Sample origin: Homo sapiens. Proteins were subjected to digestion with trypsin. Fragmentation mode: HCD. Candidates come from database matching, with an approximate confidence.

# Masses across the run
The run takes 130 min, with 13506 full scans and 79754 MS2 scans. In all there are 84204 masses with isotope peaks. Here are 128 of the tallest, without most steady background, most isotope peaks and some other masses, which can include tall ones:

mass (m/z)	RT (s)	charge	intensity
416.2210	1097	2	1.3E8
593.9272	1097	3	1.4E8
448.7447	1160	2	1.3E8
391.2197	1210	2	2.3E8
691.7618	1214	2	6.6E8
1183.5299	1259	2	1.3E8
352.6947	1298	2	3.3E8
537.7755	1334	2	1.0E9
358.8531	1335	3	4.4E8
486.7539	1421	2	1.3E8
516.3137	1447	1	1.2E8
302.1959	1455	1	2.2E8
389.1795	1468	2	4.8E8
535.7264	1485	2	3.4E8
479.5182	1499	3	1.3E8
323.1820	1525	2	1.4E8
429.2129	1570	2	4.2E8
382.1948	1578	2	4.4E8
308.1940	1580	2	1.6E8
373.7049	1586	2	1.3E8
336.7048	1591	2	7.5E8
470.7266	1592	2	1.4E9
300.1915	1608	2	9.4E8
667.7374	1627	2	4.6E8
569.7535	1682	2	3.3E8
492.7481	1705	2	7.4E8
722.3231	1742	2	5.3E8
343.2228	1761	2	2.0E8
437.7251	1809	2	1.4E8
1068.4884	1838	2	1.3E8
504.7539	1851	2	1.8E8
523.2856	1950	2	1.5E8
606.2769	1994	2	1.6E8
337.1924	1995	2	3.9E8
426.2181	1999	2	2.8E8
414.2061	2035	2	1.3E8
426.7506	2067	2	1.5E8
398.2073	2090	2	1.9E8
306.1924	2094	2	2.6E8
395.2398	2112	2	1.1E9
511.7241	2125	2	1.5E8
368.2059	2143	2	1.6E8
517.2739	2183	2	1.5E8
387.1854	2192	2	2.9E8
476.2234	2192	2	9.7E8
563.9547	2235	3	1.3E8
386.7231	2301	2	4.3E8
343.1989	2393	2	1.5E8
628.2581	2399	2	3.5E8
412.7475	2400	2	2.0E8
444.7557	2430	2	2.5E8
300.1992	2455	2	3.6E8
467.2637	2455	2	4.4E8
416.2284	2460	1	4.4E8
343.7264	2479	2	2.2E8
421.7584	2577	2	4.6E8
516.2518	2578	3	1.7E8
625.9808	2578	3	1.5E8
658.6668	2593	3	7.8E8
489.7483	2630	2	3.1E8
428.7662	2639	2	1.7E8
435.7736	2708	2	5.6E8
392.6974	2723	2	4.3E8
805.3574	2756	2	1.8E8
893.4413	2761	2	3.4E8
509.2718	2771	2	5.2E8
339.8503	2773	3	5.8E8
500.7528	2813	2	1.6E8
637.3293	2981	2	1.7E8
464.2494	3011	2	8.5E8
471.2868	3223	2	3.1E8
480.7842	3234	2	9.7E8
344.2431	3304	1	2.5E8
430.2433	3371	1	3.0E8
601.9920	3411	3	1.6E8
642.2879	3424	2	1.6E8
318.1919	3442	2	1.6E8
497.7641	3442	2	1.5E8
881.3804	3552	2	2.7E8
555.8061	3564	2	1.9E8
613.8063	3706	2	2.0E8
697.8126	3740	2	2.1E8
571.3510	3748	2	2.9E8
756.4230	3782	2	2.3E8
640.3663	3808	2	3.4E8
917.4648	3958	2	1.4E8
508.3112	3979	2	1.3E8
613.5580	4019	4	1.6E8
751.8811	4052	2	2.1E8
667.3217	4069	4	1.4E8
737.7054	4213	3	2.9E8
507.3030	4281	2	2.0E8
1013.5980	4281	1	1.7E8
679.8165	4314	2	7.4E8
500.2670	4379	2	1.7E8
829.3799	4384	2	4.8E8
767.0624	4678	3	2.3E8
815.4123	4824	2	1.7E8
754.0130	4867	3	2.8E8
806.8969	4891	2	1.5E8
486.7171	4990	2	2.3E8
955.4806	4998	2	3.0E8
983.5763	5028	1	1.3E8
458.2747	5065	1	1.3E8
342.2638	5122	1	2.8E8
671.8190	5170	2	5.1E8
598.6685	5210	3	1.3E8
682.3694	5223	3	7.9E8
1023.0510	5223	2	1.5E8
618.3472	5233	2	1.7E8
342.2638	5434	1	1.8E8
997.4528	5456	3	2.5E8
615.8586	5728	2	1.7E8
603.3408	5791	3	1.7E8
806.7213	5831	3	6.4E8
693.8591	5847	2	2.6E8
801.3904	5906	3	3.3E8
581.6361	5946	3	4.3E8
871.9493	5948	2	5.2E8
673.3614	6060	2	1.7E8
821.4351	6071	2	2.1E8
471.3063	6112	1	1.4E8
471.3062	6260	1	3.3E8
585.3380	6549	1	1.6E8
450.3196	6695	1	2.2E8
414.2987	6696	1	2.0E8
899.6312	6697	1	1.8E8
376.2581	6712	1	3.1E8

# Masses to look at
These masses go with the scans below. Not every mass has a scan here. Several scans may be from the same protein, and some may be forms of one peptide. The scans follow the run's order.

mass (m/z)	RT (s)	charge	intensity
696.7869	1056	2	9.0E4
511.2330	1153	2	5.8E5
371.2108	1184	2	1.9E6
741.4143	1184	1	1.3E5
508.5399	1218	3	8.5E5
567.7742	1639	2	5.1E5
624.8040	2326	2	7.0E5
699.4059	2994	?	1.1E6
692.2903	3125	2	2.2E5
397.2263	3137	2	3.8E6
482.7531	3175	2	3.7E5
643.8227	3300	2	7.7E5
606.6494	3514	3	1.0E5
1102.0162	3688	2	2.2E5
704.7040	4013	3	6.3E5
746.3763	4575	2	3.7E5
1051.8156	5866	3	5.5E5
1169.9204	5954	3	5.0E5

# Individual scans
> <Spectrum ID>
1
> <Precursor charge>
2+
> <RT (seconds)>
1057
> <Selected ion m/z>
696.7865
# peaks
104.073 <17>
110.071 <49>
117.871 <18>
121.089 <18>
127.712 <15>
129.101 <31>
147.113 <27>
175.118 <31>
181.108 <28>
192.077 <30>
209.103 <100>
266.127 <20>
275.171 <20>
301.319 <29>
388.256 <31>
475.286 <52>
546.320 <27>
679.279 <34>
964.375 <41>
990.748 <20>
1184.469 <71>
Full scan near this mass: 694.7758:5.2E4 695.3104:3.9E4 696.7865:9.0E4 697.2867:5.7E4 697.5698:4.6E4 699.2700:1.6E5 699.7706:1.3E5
Peak identities:
y1 +R	175.118
y8	964.375
y10 +GY	1184.469
b2 +AH	209.103
b3 +G	266.127
a2	181.108
imm. H	110.071
Putative peptide: AHGYGEESEEER
Assignment confidence: probable, 85%
Could also be: none in contention
From: Secretogranin-1 (CHGB, P05060)

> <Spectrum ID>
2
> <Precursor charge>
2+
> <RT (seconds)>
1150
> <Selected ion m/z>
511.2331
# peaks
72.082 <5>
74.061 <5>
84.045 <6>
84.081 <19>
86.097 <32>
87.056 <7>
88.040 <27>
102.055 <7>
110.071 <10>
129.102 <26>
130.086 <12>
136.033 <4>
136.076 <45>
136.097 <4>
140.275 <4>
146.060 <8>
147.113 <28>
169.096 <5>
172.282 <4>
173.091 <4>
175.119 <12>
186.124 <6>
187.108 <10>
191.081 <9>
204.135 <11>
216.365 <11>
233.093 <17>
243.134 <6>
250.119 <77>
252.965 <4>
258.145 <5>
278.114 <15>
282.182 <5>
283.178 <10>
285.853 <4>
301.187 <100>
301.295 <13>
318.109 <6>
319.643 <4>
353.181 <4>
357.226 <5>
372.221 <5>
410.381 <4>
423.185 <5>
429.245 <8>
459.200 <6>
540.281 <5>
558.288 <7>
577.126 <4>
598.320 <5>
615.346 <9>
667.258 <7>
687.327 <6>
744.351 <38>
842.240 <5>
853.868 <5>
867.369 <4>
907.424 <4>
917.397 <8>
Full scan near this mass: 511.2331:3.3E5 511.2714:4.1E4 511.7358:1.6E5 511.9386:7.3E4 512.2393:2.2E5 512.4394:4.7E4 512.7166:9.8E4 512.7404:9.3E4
Peak identities:
y1 +K	147.113
y2 +G	204.135
y3 +P	301.187
y4 +A	372.221
y5 +G	429.245
y6 +E	558.288
y7 +E	687.327
y8 +G	744.351
y9 +Y	907.424
b2 +NY	278.114
y1-H2O	129.102
y1-NH3	130.086
y2-H2O	186.124
y2-NH3	187.108
y3-H2O	283.178
y6-H2O	540.281
b3-NH3	318.109
a1	87.056
a2	250.119
int. AP	169.096
imm. E-H2O	84.045
imm. K-NH3	84.081
imm. E	102.055
imm. Y	136.076
Putative peptide: NYGEEGAPGK
Assignment confidence: confident, 99%
Could also be: none in contention
From: Secretogranin-1 (CHGB, P05060)

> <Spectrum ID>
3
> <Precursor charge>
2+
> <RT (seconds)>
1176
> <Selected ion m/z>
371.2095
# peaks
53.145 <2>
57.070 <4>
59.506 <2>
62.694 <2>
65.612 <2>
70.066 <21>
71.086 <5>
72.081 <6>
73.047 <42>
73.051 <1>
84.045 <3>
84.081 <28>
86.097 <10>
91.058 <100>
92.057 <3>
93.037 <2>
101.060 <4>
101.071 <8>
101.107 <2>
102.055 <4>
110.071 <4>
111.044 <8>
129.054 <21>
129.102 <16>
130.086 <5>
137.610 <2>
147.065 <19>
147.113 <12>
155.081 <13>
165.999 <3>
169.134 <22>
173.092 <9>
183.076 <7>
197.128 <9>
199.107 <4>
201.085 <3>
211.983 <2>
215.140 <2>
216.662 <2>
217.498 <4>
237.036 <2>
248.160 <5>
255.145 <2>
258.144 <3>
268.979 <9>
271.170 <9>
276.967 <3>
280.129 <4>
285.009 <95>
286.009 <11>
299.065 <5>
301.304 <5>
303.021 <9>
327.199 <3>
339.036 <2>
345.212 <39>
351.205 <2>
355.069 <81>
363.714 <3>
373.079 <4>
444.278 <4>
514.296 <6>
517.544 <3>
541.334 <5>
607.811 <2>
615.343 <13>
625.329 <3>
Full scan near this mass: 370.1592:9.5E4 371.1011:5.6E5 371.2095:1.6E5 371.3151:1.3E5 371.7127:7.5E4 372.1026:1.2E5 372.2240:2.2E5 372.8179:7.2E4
Peak identities:
y1 +K	147.113
y2 +T	248.160
y3 +P	345.212
y4 +V	444.278
y5 +P	541.334
y5++	271.170
b2 +EA	201.085
y1-H2O	129.102
y1-NH3	130.086
y3-H2O	327.199
b2-H2O	183.076
b3-H2O	280.129
a1	102.055
a2	173.092
imm. P	70.066
imm. V	72.081
imm. E-H2O	84.045
imm. K-NH3	84.081
imm. K	101.107
Putative peptide: EAPVPTK
Assignment confidence: confident, 99%
Could also be: none in contention
From: Augurin (ECRG4, Q9H1Z8)

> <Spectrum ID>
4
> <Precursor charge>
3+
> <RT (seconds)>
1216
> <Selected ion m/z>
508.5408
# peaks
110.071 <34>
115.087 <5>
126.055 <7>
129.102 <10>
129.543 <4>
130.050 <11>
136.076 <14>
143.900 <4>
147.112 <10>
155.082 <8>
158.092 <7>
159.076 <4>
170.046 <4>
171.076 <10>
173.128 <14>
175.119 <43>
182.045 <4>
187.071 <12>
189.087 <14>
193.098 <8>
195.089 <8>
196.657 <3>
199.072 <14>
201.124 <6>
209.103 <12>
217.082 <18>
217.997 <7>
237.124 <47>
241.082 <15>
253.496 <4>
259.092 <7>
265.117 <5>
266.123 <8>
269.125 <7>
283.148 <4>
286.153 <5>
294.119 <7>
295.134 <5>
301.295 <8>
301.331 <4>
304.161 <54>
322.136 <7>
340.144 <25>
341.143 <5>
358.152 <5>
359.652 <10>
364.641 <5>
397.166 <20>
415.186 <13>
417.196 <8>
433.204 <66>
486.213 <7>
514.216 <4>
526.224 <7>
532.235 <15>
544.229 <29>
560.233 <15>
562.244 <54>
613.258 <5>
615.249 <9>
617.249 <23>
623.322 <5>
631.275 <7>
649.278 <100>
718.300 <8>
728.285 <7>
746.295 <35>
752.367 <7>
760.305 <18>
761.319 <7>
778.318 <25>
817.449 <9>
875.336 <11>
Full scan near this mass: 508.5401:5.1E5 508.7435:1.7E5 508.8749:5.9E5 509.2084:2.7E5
Against scan 1, the neutral mass is about 131.04 Da heavier. Recurring here: that scan's y1. Shifted by that mass: that scan's b2 to 340.144 (b3 here), b3 to 397.166 (b4 here).
Peak identities:
y1 +R	175.119
y2 +E	304.161
y3 +E	433.204
y4 +E	562.244
y5 +S	649.278
y6 +E	778.318
b3 +MAH	340.144
b4 +G	397.166
b5 +Y	560.233
b6 +G	617.249
b7 +E	746.295
b8 +E	875.336
y1-NH3	158.092
y2-H2O	286.153
y6-H2O	760.305
b3-H2O	322.136
b7-H2O	728.285
b7-H2O++	364.641
a5	532.235
a7	718.300
int. GE-CO	159.076
int. GE	187.071
int. ES-CO	189.087
int. HG	195.089
int. ES-H2O	199.072
int. AH	209.103
int. ES	217.082
int. EE-H2O	241.082
int. EE	259.092
int. AHG	266.123
int. HGY	358.152
imm. H	110.071
imm. Y	136.076
Putative peptide: MAHGYGEESEEER
Assignment confidence: confident, 99%
Could also be: none in contention
From: Secretogranin-1 (CHGB, P05060)

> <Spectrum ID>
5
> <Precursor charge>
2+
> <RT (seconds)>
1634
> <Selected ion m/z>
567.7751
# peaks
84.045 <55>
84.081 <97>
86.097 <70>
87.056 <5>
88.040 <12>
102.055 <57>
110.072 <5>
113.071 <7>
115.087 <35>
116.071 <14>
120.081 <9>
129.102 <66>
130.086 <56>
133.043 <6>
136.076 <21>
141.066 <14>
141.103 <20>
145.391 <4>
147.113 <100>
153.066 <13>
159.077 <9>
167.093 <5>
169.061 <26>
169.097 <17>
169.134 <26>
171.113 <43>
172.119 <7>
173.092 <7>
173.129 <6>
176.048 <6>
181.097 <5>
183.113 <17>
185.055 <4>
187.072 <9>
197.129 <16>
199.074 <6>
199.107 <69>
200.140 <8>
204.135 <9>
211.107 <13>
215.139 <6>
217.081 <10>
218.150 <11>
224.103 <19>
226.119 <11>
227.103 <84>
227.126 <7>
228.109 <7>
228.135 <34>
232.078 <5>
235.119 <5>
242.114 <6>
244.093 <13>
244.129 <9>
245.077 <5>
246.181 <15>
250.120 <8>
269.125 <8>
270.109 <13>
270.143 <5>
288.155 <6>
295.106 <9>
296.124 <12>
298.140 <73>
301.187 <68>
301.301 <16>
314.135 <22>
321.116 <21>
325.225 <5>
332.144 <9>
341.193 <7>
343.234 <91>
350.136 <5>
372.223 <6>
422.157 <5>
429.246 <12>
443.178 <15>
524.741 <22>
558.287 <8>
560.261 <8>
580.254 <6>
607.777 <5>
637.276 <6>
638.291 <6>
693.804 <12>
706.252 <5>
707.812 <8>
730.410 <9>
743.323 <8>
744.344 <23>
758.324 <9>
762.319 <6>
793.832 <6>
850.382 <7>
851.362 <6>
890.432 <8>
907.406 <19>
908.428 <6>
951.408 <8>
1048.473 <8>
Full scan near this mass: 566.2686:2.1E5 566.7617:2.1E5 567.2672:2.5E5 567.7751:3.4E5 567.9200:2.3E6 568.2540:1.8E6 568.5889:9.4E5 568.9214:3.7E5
Relative to scan 2, this peptide measures about 113.08 Da heavier. Recurring here: scan 2's y1, y2, y3, y4, y5, y6, y8 and y9.
Peak identities:
y1 +K	147.113
y2 +G	204.135
y3 +P	301.187
y4 +A	372.223
y5 +G	429.246
y6 +E	558.287
y8 +GE	744.344
y9 +Y	907.406
b2 +LN	228.135
y1-H2O	129.102
y1-NH3	130.086
b2-NH3	211.107
a2	200.140
int. GAP	226.119
int. YGE	350.136
imm. E-H2O	84.045
imm. K-NH3	84.081
imm. L/I	86.097
imm. N	87.056
imm. E	102.055
imm. Y	136.076
Putative peptide: LNYGEEGAPGK
Assignment confidence: confident, 99%
Could also be: none in contention
From: Secretogranin-1 (CHGB, P05060)

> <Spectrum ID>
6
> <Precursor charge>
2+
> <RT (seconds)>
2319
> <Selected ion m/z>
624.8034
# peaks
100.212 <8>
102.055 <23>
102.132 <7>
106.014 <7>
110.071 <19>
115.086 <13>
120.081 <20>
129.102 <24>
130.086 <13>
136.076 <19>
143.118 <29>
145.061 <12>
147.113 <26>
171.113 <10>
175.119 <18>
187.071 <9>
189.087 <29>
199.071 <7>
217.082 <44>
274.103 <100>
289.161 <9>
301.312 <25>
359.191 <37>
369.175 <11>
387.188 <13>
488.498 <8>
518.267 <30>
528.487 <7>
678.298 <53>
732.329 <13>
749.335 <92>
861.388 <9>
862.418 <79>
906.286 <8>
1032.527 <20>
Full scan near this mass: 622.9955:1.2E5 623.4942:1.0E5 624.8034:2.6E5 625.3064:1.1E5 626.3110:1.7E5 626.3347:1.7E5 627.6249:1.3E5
Peak identities:
y1 +R	175.119
y5	518.267
y6 +C(cam)	678.298
y7 +A	749.335
y8 +L	862.418
y10 +GL	1032.527
b2 +SE	217.082
b3 +G	274.103
b4 +L	387.188
b2-H2O	199.071
b4-H2O	369.175
a2	189.087
a4	359.191
int. GL-CO	143.118
int. GL	171.113
int. EG	187.071
imm. E	102.055
Putative peptide: SEGLLAC(cam)GTNAR
Assignment confidence: confident, 99%
Could also be: none in contention
From: Semaphorin-7A (SEMA7A, O75326)

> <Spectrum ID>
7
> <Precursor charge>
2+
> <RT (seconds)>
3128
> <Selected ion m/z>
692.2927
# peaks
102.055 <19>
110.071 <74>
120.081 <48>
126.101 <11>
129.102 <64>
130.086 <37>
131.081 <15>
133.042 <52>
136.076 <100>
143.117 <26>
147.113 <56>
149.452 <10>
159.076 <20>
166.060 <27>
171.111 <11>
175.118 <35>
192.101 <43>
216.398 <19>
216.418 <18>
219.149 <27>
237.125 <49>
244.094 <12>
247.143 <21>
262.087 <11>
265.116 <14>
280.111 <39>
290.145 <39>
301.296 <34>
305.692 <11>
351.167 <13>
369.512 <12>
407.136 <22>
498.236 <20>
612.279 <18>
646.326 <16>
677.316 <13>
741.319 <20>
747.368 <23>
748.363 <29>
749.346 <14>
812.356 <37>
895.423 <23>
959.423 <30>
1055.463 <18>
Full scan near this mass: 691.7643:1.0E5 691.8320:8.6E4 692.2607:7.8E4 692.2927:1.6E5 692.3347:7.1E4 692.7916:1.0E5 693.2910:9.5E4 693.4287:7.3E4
Peak identities:
y1 +K	147.113
y3 +M(ox)G	351.167
y4 +F	498.236
y5 +N	612.279
y6 +E	741.319
y7 +A	812.356
y8 +F	959.423
b2 +YT	265.116
y1-H2O	129.102
y1-NH3	130.086
y6-CH4SO	677.316
y7-CH4SO	748.363
y8-CH4SO	895.423
b3-H2O	407.136
a2	237.125
imm. E	102.055
imm. F	120.081
imm. C(cam)	133.042
imm. Y	136.076
Putative peptide: YTC(cam)FAENFM(ox)GK
Assignment confidence: probable, 90%
Could also be: none in contention
From: Contactin-2 (CNTN2, Q02246)

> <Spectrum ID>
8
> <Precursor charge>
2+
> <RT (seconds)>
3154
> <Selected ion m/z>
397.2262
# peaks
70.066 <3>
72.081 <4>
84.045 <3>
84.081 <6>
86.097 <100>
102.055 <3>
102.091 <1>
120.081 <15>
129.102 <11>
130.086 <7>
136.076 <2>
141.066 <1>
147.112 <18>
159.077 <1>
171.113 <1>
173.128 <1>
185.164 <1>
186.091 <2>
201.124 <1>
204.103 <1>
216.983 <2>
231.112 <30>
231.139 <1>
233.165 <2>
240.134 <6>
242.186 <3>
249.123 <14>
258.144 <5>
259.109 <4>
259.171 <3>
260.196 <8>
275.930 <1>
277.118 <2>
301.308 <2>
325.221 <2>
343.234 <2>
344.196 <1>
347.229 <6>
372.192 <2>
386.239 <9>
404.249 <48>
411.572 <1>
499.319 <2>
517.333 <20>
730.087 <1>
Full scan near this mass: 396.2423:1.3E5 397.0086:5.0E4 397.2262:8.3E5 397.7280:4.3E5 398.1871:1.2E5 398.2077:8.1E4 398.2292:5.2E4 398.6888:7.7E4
Peak identities:
y1 +K	147.112
y2 +L	260.196
y3 +S	347.229
y4 +G	404.249
y5 +L	517.333
y5++	259.171
b2 +EF	277.118
y1-H2O	129.102
y1-NH3	130.086
y2-H2O	242.186
y4-H2O	386.239
y5-H2O	499.319
b2-H2O	259.109
b3-H2O	372.192
a1	102.055
a2	249.123
int. LG	171.113
int. SL-CO	173.128
int. SL	201.124
int. LGS-H2O	240.134
int. LGS	258.144
imm. E-H2O	84.045
imm. K-NH3	84.081
imm. L/I	86.097
imm. F	120.081
Putative peptide: EFLGSLK
Assignment confidence: confident, 99%
Could also be: none in contention
From: Augurin (ECRG4, Q9H1Z8)

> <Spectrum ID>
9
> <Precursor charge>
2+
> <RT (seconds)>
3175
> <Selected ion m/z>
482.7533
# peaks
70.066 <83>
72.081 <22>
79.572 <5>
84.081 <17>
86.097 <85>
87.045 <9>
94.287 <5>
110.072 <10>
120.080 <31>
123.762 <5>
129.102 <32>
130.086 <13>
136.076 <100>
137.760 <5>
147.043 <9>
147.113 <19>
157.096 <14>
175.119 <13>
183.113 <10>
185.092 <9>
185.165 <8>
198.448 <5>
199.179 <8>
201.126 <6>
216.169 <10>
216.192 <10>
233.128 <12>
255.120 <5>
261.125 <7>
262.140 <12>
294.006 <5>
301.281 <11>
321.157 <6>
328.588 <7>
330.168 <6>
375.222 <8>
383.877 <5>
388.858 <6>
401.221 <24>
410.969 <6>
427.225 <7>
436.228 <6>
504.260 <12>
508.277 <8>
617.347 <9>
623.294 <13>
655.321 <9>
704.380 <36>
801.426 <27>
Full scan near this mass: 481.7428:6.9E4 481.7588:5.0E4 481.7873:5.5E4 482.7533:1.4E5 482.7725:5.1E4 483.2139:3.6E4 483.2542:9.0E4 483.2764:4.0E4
Peak identities:
y1 +K	147.113
y2 +D	262.140
y3 +L	375.222
y4 +E	504.260
y5 +L	617.347
y6 +S	704.380
y7 +P	801.426
y7++	401.221
b2 +YP	261.125
y1-H2O	129.102
y1-NH3	130.086
a2	233.128
int. PS-CO	157.096
int. PS	185.092
imm. P	70.066
imm. K-NH3	84.081
imm. L/I	86.097
imm. Y	136.076
Putative peptide: YPSLELDK
Assignment confidence: confident, 99%
Could also be: none in contention
From: Secretogranin-1 (CHGB, P05060)

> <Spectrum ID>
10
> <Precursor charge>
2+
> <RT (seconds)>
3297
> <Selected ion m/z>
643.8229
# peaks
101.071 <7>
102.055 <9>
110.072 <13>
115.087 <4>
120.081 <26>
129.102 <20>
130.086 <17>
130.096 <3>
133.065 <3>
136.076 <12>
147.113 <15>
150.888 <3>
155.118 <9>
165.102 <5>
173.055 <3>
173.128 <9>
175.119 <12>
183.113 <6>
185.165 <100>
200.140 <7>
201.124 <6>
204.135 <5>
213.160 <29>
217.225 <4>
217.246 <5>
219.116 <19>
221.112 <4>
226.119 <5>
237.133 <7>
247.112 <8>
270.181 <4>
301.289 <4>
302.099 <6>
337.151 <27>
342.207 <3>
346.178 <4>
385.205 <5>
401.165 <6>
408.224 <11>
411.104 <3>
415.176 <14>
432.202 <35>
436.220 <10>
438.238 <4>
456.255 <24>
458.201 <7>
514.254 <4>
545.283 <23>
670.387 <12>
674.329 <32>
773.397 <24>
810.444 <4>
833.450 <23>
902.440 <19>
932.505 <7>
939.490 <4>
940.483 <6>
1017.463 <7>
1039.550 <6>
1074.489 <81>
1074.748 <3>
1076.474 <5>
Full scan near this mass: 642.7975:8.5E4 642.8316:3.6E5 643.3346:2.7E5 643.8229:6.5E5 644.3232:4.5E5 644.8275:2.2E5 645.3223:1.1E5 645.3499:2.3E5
Peak identities:
y1 +R	175.119
y3 +PC(cam)	432.202
y4 +L	545.283
y5 +E	674.329
y6 +V	773.397
y7 +E	902.440
y8 +D	1017.463
y9 +G	1074.489
b2 +LV	213.160
b3 +G	270.181
b4 +D	385.205
b5 +E	514.254
y3-NH3	415.176
a2	185.165
int. GD	173.055
int. GDE	302.099
int. VGDE	401.165
imm. E	102.055
Putative peptide: LVGDEVELPC(cam)R
Assignment confidence: confident, 99%
Could also be: none in contention
From: Myelin-oligodendrocyte glycoprotein (MOG, Q16653)

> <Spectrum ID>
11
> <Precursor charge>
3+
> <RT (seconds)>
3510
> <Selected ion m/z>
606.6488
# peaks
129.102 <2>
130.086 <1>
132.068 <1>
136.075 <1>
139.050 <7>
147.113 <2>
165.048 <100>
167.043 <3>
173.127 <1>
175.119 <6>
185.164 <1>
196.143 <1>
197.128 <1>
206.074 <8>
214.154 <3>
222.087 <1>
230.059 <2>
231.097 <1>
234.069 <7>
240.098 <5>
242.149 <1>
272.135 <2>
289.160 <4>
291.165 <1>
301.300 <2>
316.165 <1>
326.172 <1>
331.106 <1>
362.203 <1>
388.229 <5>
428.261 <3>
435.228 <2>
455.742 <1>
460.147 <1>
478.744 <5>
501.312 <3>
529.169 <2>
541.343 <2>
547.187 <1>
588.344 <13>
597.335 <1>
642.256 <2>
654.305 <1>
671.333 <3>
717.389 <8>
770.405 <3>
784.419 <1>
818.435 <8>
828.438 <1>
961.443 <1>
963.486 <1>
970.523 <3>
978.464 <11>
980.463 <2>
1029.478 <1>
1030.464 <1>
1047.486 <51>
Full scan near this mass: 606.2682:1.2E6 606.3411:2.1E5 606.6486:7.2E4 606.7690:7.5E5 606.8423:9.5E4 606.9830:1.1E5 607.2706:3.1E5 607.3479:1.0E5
Peak identities:
y1 +K	147.113
y8	963.486
b5	671.333
b6 +L	784.419
y1-H2O	129.102
y1-NH3	130.086
y9-CH4SO	970.523
b5-NH3	654.305
Putative peptide: K(cam)ELENLAAM(ox)DLELQK
Assignment confidence: unlikely, 25%
Could also be: KE(cam)LENLAAM(ox)DLELQK - unlikely, 5%; KELE(cam)NLAAM(ox)DLELQK - unlikely, 5%
These differ only in where the modification sits.
From: Secretogranin-1 (CHGB, P05060), if the peptide is right

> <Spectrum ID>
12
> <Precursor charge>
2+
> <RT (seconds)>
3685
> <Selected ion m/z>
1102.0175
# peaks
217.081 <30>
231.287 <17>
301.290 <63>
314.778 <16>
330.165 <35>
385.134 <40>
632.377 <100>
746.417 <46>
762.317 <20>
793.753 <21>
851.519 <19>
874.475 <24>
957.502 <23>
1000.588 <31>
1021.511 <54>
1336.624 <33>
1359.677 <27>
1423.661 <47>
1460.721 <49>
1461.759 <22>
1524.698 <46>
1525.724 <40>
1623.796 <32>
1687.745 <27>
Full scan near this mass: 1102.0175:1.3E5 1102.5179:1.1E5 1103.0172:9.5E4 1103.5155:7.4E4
Peak identities:
y5	632.377
y6 +N	746.417
y7 +Q	874.475
y8 +M(ox)	1021.511
y14-CH4SO	1623.796
b4-H2O	385.134
int. SEL	330.165
Putative peptide: GESELYTSDTVM(ox)QNPQFIK
Assignment confidence: probable, 90%
Could also be: none in contention
From: Semaphorin-7A (SEMA7A, O75326)

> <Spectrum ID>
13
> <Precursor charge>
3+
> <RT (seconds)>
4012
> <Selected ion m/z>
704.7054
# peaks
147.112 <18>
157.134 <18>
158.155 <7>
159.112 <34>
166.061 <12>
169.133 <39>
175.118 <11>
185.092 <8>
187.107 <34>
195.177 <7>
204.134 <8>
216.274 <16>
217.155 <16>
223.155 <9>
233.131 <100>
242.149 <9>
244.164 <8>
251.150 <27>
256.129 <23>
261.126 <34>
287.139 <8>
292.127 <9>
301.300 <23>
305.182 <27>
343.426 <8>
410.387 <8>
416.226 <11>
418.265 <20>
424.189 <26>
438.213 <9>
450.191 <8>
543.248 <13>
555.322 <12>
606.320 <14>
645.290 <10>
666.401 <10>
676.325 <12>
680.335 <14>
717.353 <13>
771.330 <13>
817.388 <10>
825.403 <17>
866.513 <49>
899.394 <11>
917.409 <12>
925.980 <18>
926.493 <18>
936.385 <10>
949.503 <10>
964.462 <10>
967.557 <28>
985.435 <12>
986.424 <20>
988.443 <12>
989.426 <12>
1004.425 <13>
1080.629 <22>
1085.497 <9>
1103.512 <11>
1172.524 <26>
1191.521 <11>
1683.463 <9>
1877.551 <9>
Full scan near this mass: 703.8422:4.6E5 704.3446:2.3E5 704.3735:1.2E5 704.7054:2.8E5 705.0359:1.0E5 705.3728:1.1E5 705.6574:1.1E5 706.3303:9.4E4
Peak identities:
y1 +K	147.112
y2 +G	204.134
y3 +T	305.182
y4 +L	418.265
y5 +H	555.322
y8 +PTL	866.513
y9 +T	967.557
y10 +L	1080.629
y16++	925.980
b2 +M(ox)L	261.126
b3 +Y	424.189
y2-NH3	187.107
a2	233.131
Putative peptide: M(ox)LYQNDLHLTPTLHLTGK via the M+1 peak
Assignment confidence: confident, 98%
Could also be: none in contention
From: Contactin-2 (CNTN2, Q02246)

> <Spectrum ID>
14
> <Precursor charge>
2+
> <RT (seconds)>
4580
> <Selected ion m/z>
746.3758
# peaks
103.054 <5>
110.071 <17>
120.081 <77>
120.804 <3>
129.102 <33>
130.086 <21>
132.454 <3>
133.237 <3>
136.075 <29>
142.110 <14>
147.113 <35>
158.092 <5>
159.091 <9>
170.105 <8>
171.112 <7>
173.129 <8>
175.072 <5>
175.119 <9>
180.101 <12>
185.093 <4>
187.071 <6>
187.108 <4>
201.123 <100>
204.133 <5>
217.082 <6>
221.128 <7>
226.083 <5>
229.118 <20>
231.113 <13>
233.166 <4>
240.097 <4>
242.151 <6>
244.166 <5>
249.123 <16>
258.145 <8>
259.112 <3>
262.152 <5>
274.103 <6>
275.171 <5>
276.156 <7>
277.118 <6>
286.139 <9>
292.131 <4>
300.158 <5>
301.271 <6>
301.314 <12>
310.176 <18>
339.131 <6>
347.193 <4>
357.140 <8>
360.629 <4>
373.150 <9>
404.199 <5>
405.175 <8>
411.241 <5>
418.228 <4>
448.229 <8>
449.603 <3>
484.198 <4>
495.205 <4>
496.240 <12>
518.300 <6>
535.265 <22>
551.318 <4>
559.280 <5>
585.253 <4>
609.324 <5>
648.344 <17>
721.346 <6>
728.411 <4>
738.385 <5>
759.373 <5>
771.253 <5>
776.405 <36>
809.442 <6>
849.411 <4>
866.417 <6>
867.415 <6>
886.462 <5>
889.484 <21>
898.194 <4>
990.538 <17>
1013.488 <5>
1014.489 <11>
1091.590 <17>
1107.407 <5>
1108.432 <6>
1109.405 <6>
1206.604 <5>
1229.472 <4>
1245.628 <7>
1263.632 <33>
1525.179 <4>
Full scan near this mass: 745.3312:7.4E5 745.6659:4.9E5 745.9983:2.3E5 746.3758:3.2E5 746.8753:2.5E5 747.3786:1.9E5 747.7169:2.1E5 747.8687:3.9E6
Peak identities:
y1 +R	175.119
y2 +S	262.152
y3 +W	448.229
y4 +S	535.265
y5 +L	648.344
y6 +Q	776.405
y7 +I	889.484
y8 +T	990.538
y9 +T	1091.590
y10 +D	1206.604
y11 +G	1263.632
b2 +DI	229.118
b3 +G	286.139
y1-NH3	158.092
y6-NH3	759.373
y11-H2O	1245.628
b5-H2O	484.198
b6-H2O	585.253
a2	201.123
a3	258.145
int. GDT	274.103
imm. W	159.091
Putative peptide: DIGDTTIQLSWSR
Assignment confidence: confident, 99%
Could also be: none in contention
From: Contactin-2 (CNTN2, Q02246)

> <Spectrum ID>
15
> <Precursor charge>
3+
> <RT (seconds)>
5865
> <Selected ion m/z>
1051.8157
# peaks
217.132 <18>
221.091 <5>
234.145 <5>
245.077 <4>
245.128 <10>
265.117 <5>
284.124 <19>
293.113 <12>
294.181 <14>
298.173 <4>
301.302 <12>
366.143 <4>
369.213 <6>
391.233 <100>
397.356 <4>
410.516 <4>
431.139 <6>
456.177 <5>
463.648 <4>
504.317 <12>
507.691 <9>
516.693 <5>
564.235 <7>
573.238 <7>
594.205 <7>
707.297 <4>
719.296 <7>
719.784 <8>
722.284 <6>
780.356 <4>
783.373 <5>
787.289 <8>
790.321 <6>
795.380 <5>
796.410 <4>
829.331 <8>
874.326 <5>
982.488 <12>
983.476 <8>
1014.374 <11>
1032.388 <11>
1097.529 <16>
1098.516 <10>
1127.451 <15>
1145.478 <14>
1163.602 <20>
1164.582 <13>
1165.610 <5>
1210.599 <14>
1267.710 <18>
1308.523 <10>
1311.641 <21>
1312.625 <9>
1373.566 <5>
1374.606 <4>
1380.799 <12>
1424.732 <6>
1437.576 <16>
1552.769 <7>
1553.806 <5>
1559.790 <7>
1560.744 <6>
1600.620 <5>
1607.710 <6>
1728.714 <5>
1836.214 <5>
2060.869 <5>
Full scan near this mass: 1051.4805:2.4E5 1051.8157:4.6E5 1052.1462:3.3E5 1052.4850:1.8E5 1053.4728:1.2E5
Peak identities:
y2 +FK	294.181
y3 +P	391.233
y4 +I	504.317
y6 +EY	796.410
y8 +GE	982.488
y9 +D	1097.529
y10 +I	1210.599
y11 +T	1311.641
y12 +L	1424.732
y14 +GA	1552.769
b7	787.289
b8 +S	874.326
b10 +GT	1032.388
b10++	516.693
b11 +I	1145.478
b11++	573.238
b12 +Y	1308.523
b13 +E	1437.576
b13++	719.296
b14 +Y	1600.620
b15++ +G	829.331
b16 +A	1728.714
b10-H2O	1014.374
b10-H2O++	507.691
b11-H2O	1127.451
b11-H2O++	564.235
int. PF-CO	217.132
int. YG	221.091
int. PF	245.128
int. YE-CO	265.117
int. YE	293.113
int. DGEE	431.139
int. YEY	456.177
Putative peptide: M(ox)DC(cam)HGGISGTIYEYGALTIDGEEYIPFK via the M+1 peak
Assignment confidence: confident, 98%
Could also be: none in contention
From: Glutathione peroxidase 3 (GPX3, P22352)

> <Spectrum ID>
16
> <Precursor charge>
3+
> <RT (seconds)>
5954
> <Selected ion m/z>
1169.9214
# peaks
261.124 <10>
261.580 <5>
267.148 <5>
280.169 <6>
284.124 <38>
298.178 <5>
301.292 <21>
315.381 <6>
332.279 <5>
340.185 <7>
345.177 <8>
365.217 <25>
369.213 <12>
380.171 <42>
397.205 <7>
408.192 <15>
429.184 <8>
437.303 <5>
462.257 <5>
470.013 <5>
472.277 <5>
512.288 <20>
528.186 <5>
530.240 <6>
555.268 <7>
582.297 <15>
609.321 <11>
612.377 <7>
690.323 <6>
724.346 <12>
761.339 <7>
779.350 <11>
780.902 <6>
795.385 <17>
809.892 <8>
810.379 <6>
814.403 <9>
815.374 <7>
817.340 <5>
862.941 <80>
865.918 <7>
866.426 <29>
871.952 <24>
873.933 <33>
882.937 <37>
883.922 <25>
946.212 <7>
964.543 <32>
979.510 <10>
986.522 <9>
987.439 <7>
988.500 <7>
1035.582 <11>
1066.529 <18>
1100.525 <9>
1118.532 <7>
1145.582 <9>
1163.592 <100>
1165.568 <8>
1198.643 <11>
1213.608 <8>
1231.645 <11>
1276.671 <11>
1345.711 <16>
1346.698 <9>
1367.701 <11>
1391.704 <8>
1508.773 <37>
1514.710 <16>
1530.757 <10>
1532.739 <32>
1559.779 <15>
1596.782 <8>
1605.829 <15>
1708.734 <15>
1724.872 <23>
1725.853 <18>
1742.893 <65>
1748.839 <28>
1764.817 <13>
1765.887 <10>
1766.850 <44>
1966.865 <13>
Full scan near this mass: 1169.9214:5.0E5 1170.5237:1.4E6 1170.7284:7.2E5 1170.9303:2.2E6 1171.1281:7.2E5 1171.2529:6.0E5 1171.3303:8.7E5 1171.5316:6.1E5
Peak identities:
y9	1066.529
y10++ +P	582.297
y11 +I	1276.671
y30++	1724.872
b13	1391.704
y10-H2O	1145.582
b7-H2O	724.346
precursor-NH3+++	1163.592
Putative peptide: GYHSSLPNPRPGKC(cam)LPDQQPIPTETFQVADR via the M+2 peak
Assignment confidence: possible, 60%
Could also be: none in contention
From: Semaphorin-7A (SEMA7A, O75326), if the peptide is right

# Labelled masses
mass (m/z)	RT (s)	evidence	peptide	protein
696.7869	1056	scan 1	AHGYGEESEEER	CHGB
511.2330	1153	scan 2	NYGEEGAPGK	CHGB
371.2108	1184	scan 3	EAPVPTK	ECRG4
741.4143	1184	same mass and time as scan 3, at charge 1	EAPVPTK	ECRG4
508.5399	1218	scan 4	MAHGYGEESEEER	CHGB
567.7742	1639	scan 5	LNYGEEGAPGK	CHGB
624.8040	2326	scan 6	SEGLLAC(cam)GTNAR	SEMA7A
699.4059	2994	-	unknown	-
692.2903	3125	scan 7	YTC(cam)FAENFM(ox)GK	CNTN2
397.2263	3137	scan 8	EFLGSLK	ECRG4
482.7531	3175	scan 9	YPSLELDK	CHGB
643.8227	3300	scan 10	LVGDEVELPC(cam)R	MOG
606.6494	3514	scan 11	K(cam)ELENLAAM(ox)DLELQK (only a guess)	CHGB, if the peptide is right
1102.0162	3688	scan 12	GESELYTSDTVM(ox)QNPQFIK	SEMA7A
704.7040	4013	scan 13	M(ox)LYQNDLHLTPTLHLTGK via the M+1 peak	CNTN2
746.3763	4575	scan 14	DIGDTTIQLSWSR	CNTN2
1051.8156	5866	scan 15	M(ox)DC(cam)HGGISGTIYEYGALTIDGEEYIPFK via the M+1 peak	GPX3
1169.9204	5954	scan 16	GYHSSLPNPRPGKC(cam)LPDQQPIPTETFQVADR via the M+2 peak (uncertain)	SEMA7A, if the peptide is right

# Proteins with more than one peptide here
- Scans 1, 2, 4, 5 and 9: 5 peptides of Secretogranin-1 (CHGB, P05060). These scans cover residues 389-409 and 472-482 of its 677 residues. Scan 11 may belong here too.
- Scans 3 and 8: 2 peptides of Augurin (ECRG4, Q9H1Z8). These scans cover residues 42-48 and 60-66 of its 148 residues.
- Scans 6 and 12: 2 peptides of Semaphorin-7A (SEMA7A, O75326). These scans cover residues 137-148 and 208-226 of its 666 residues. Scan 16 may belong here too.
- Scans 7, 13 and 14: 3 peptides of Contactin-2 (CNTN2, Q02246). These scans cover residues 486-496, 618-630 and 949-966 of its 1040 residues.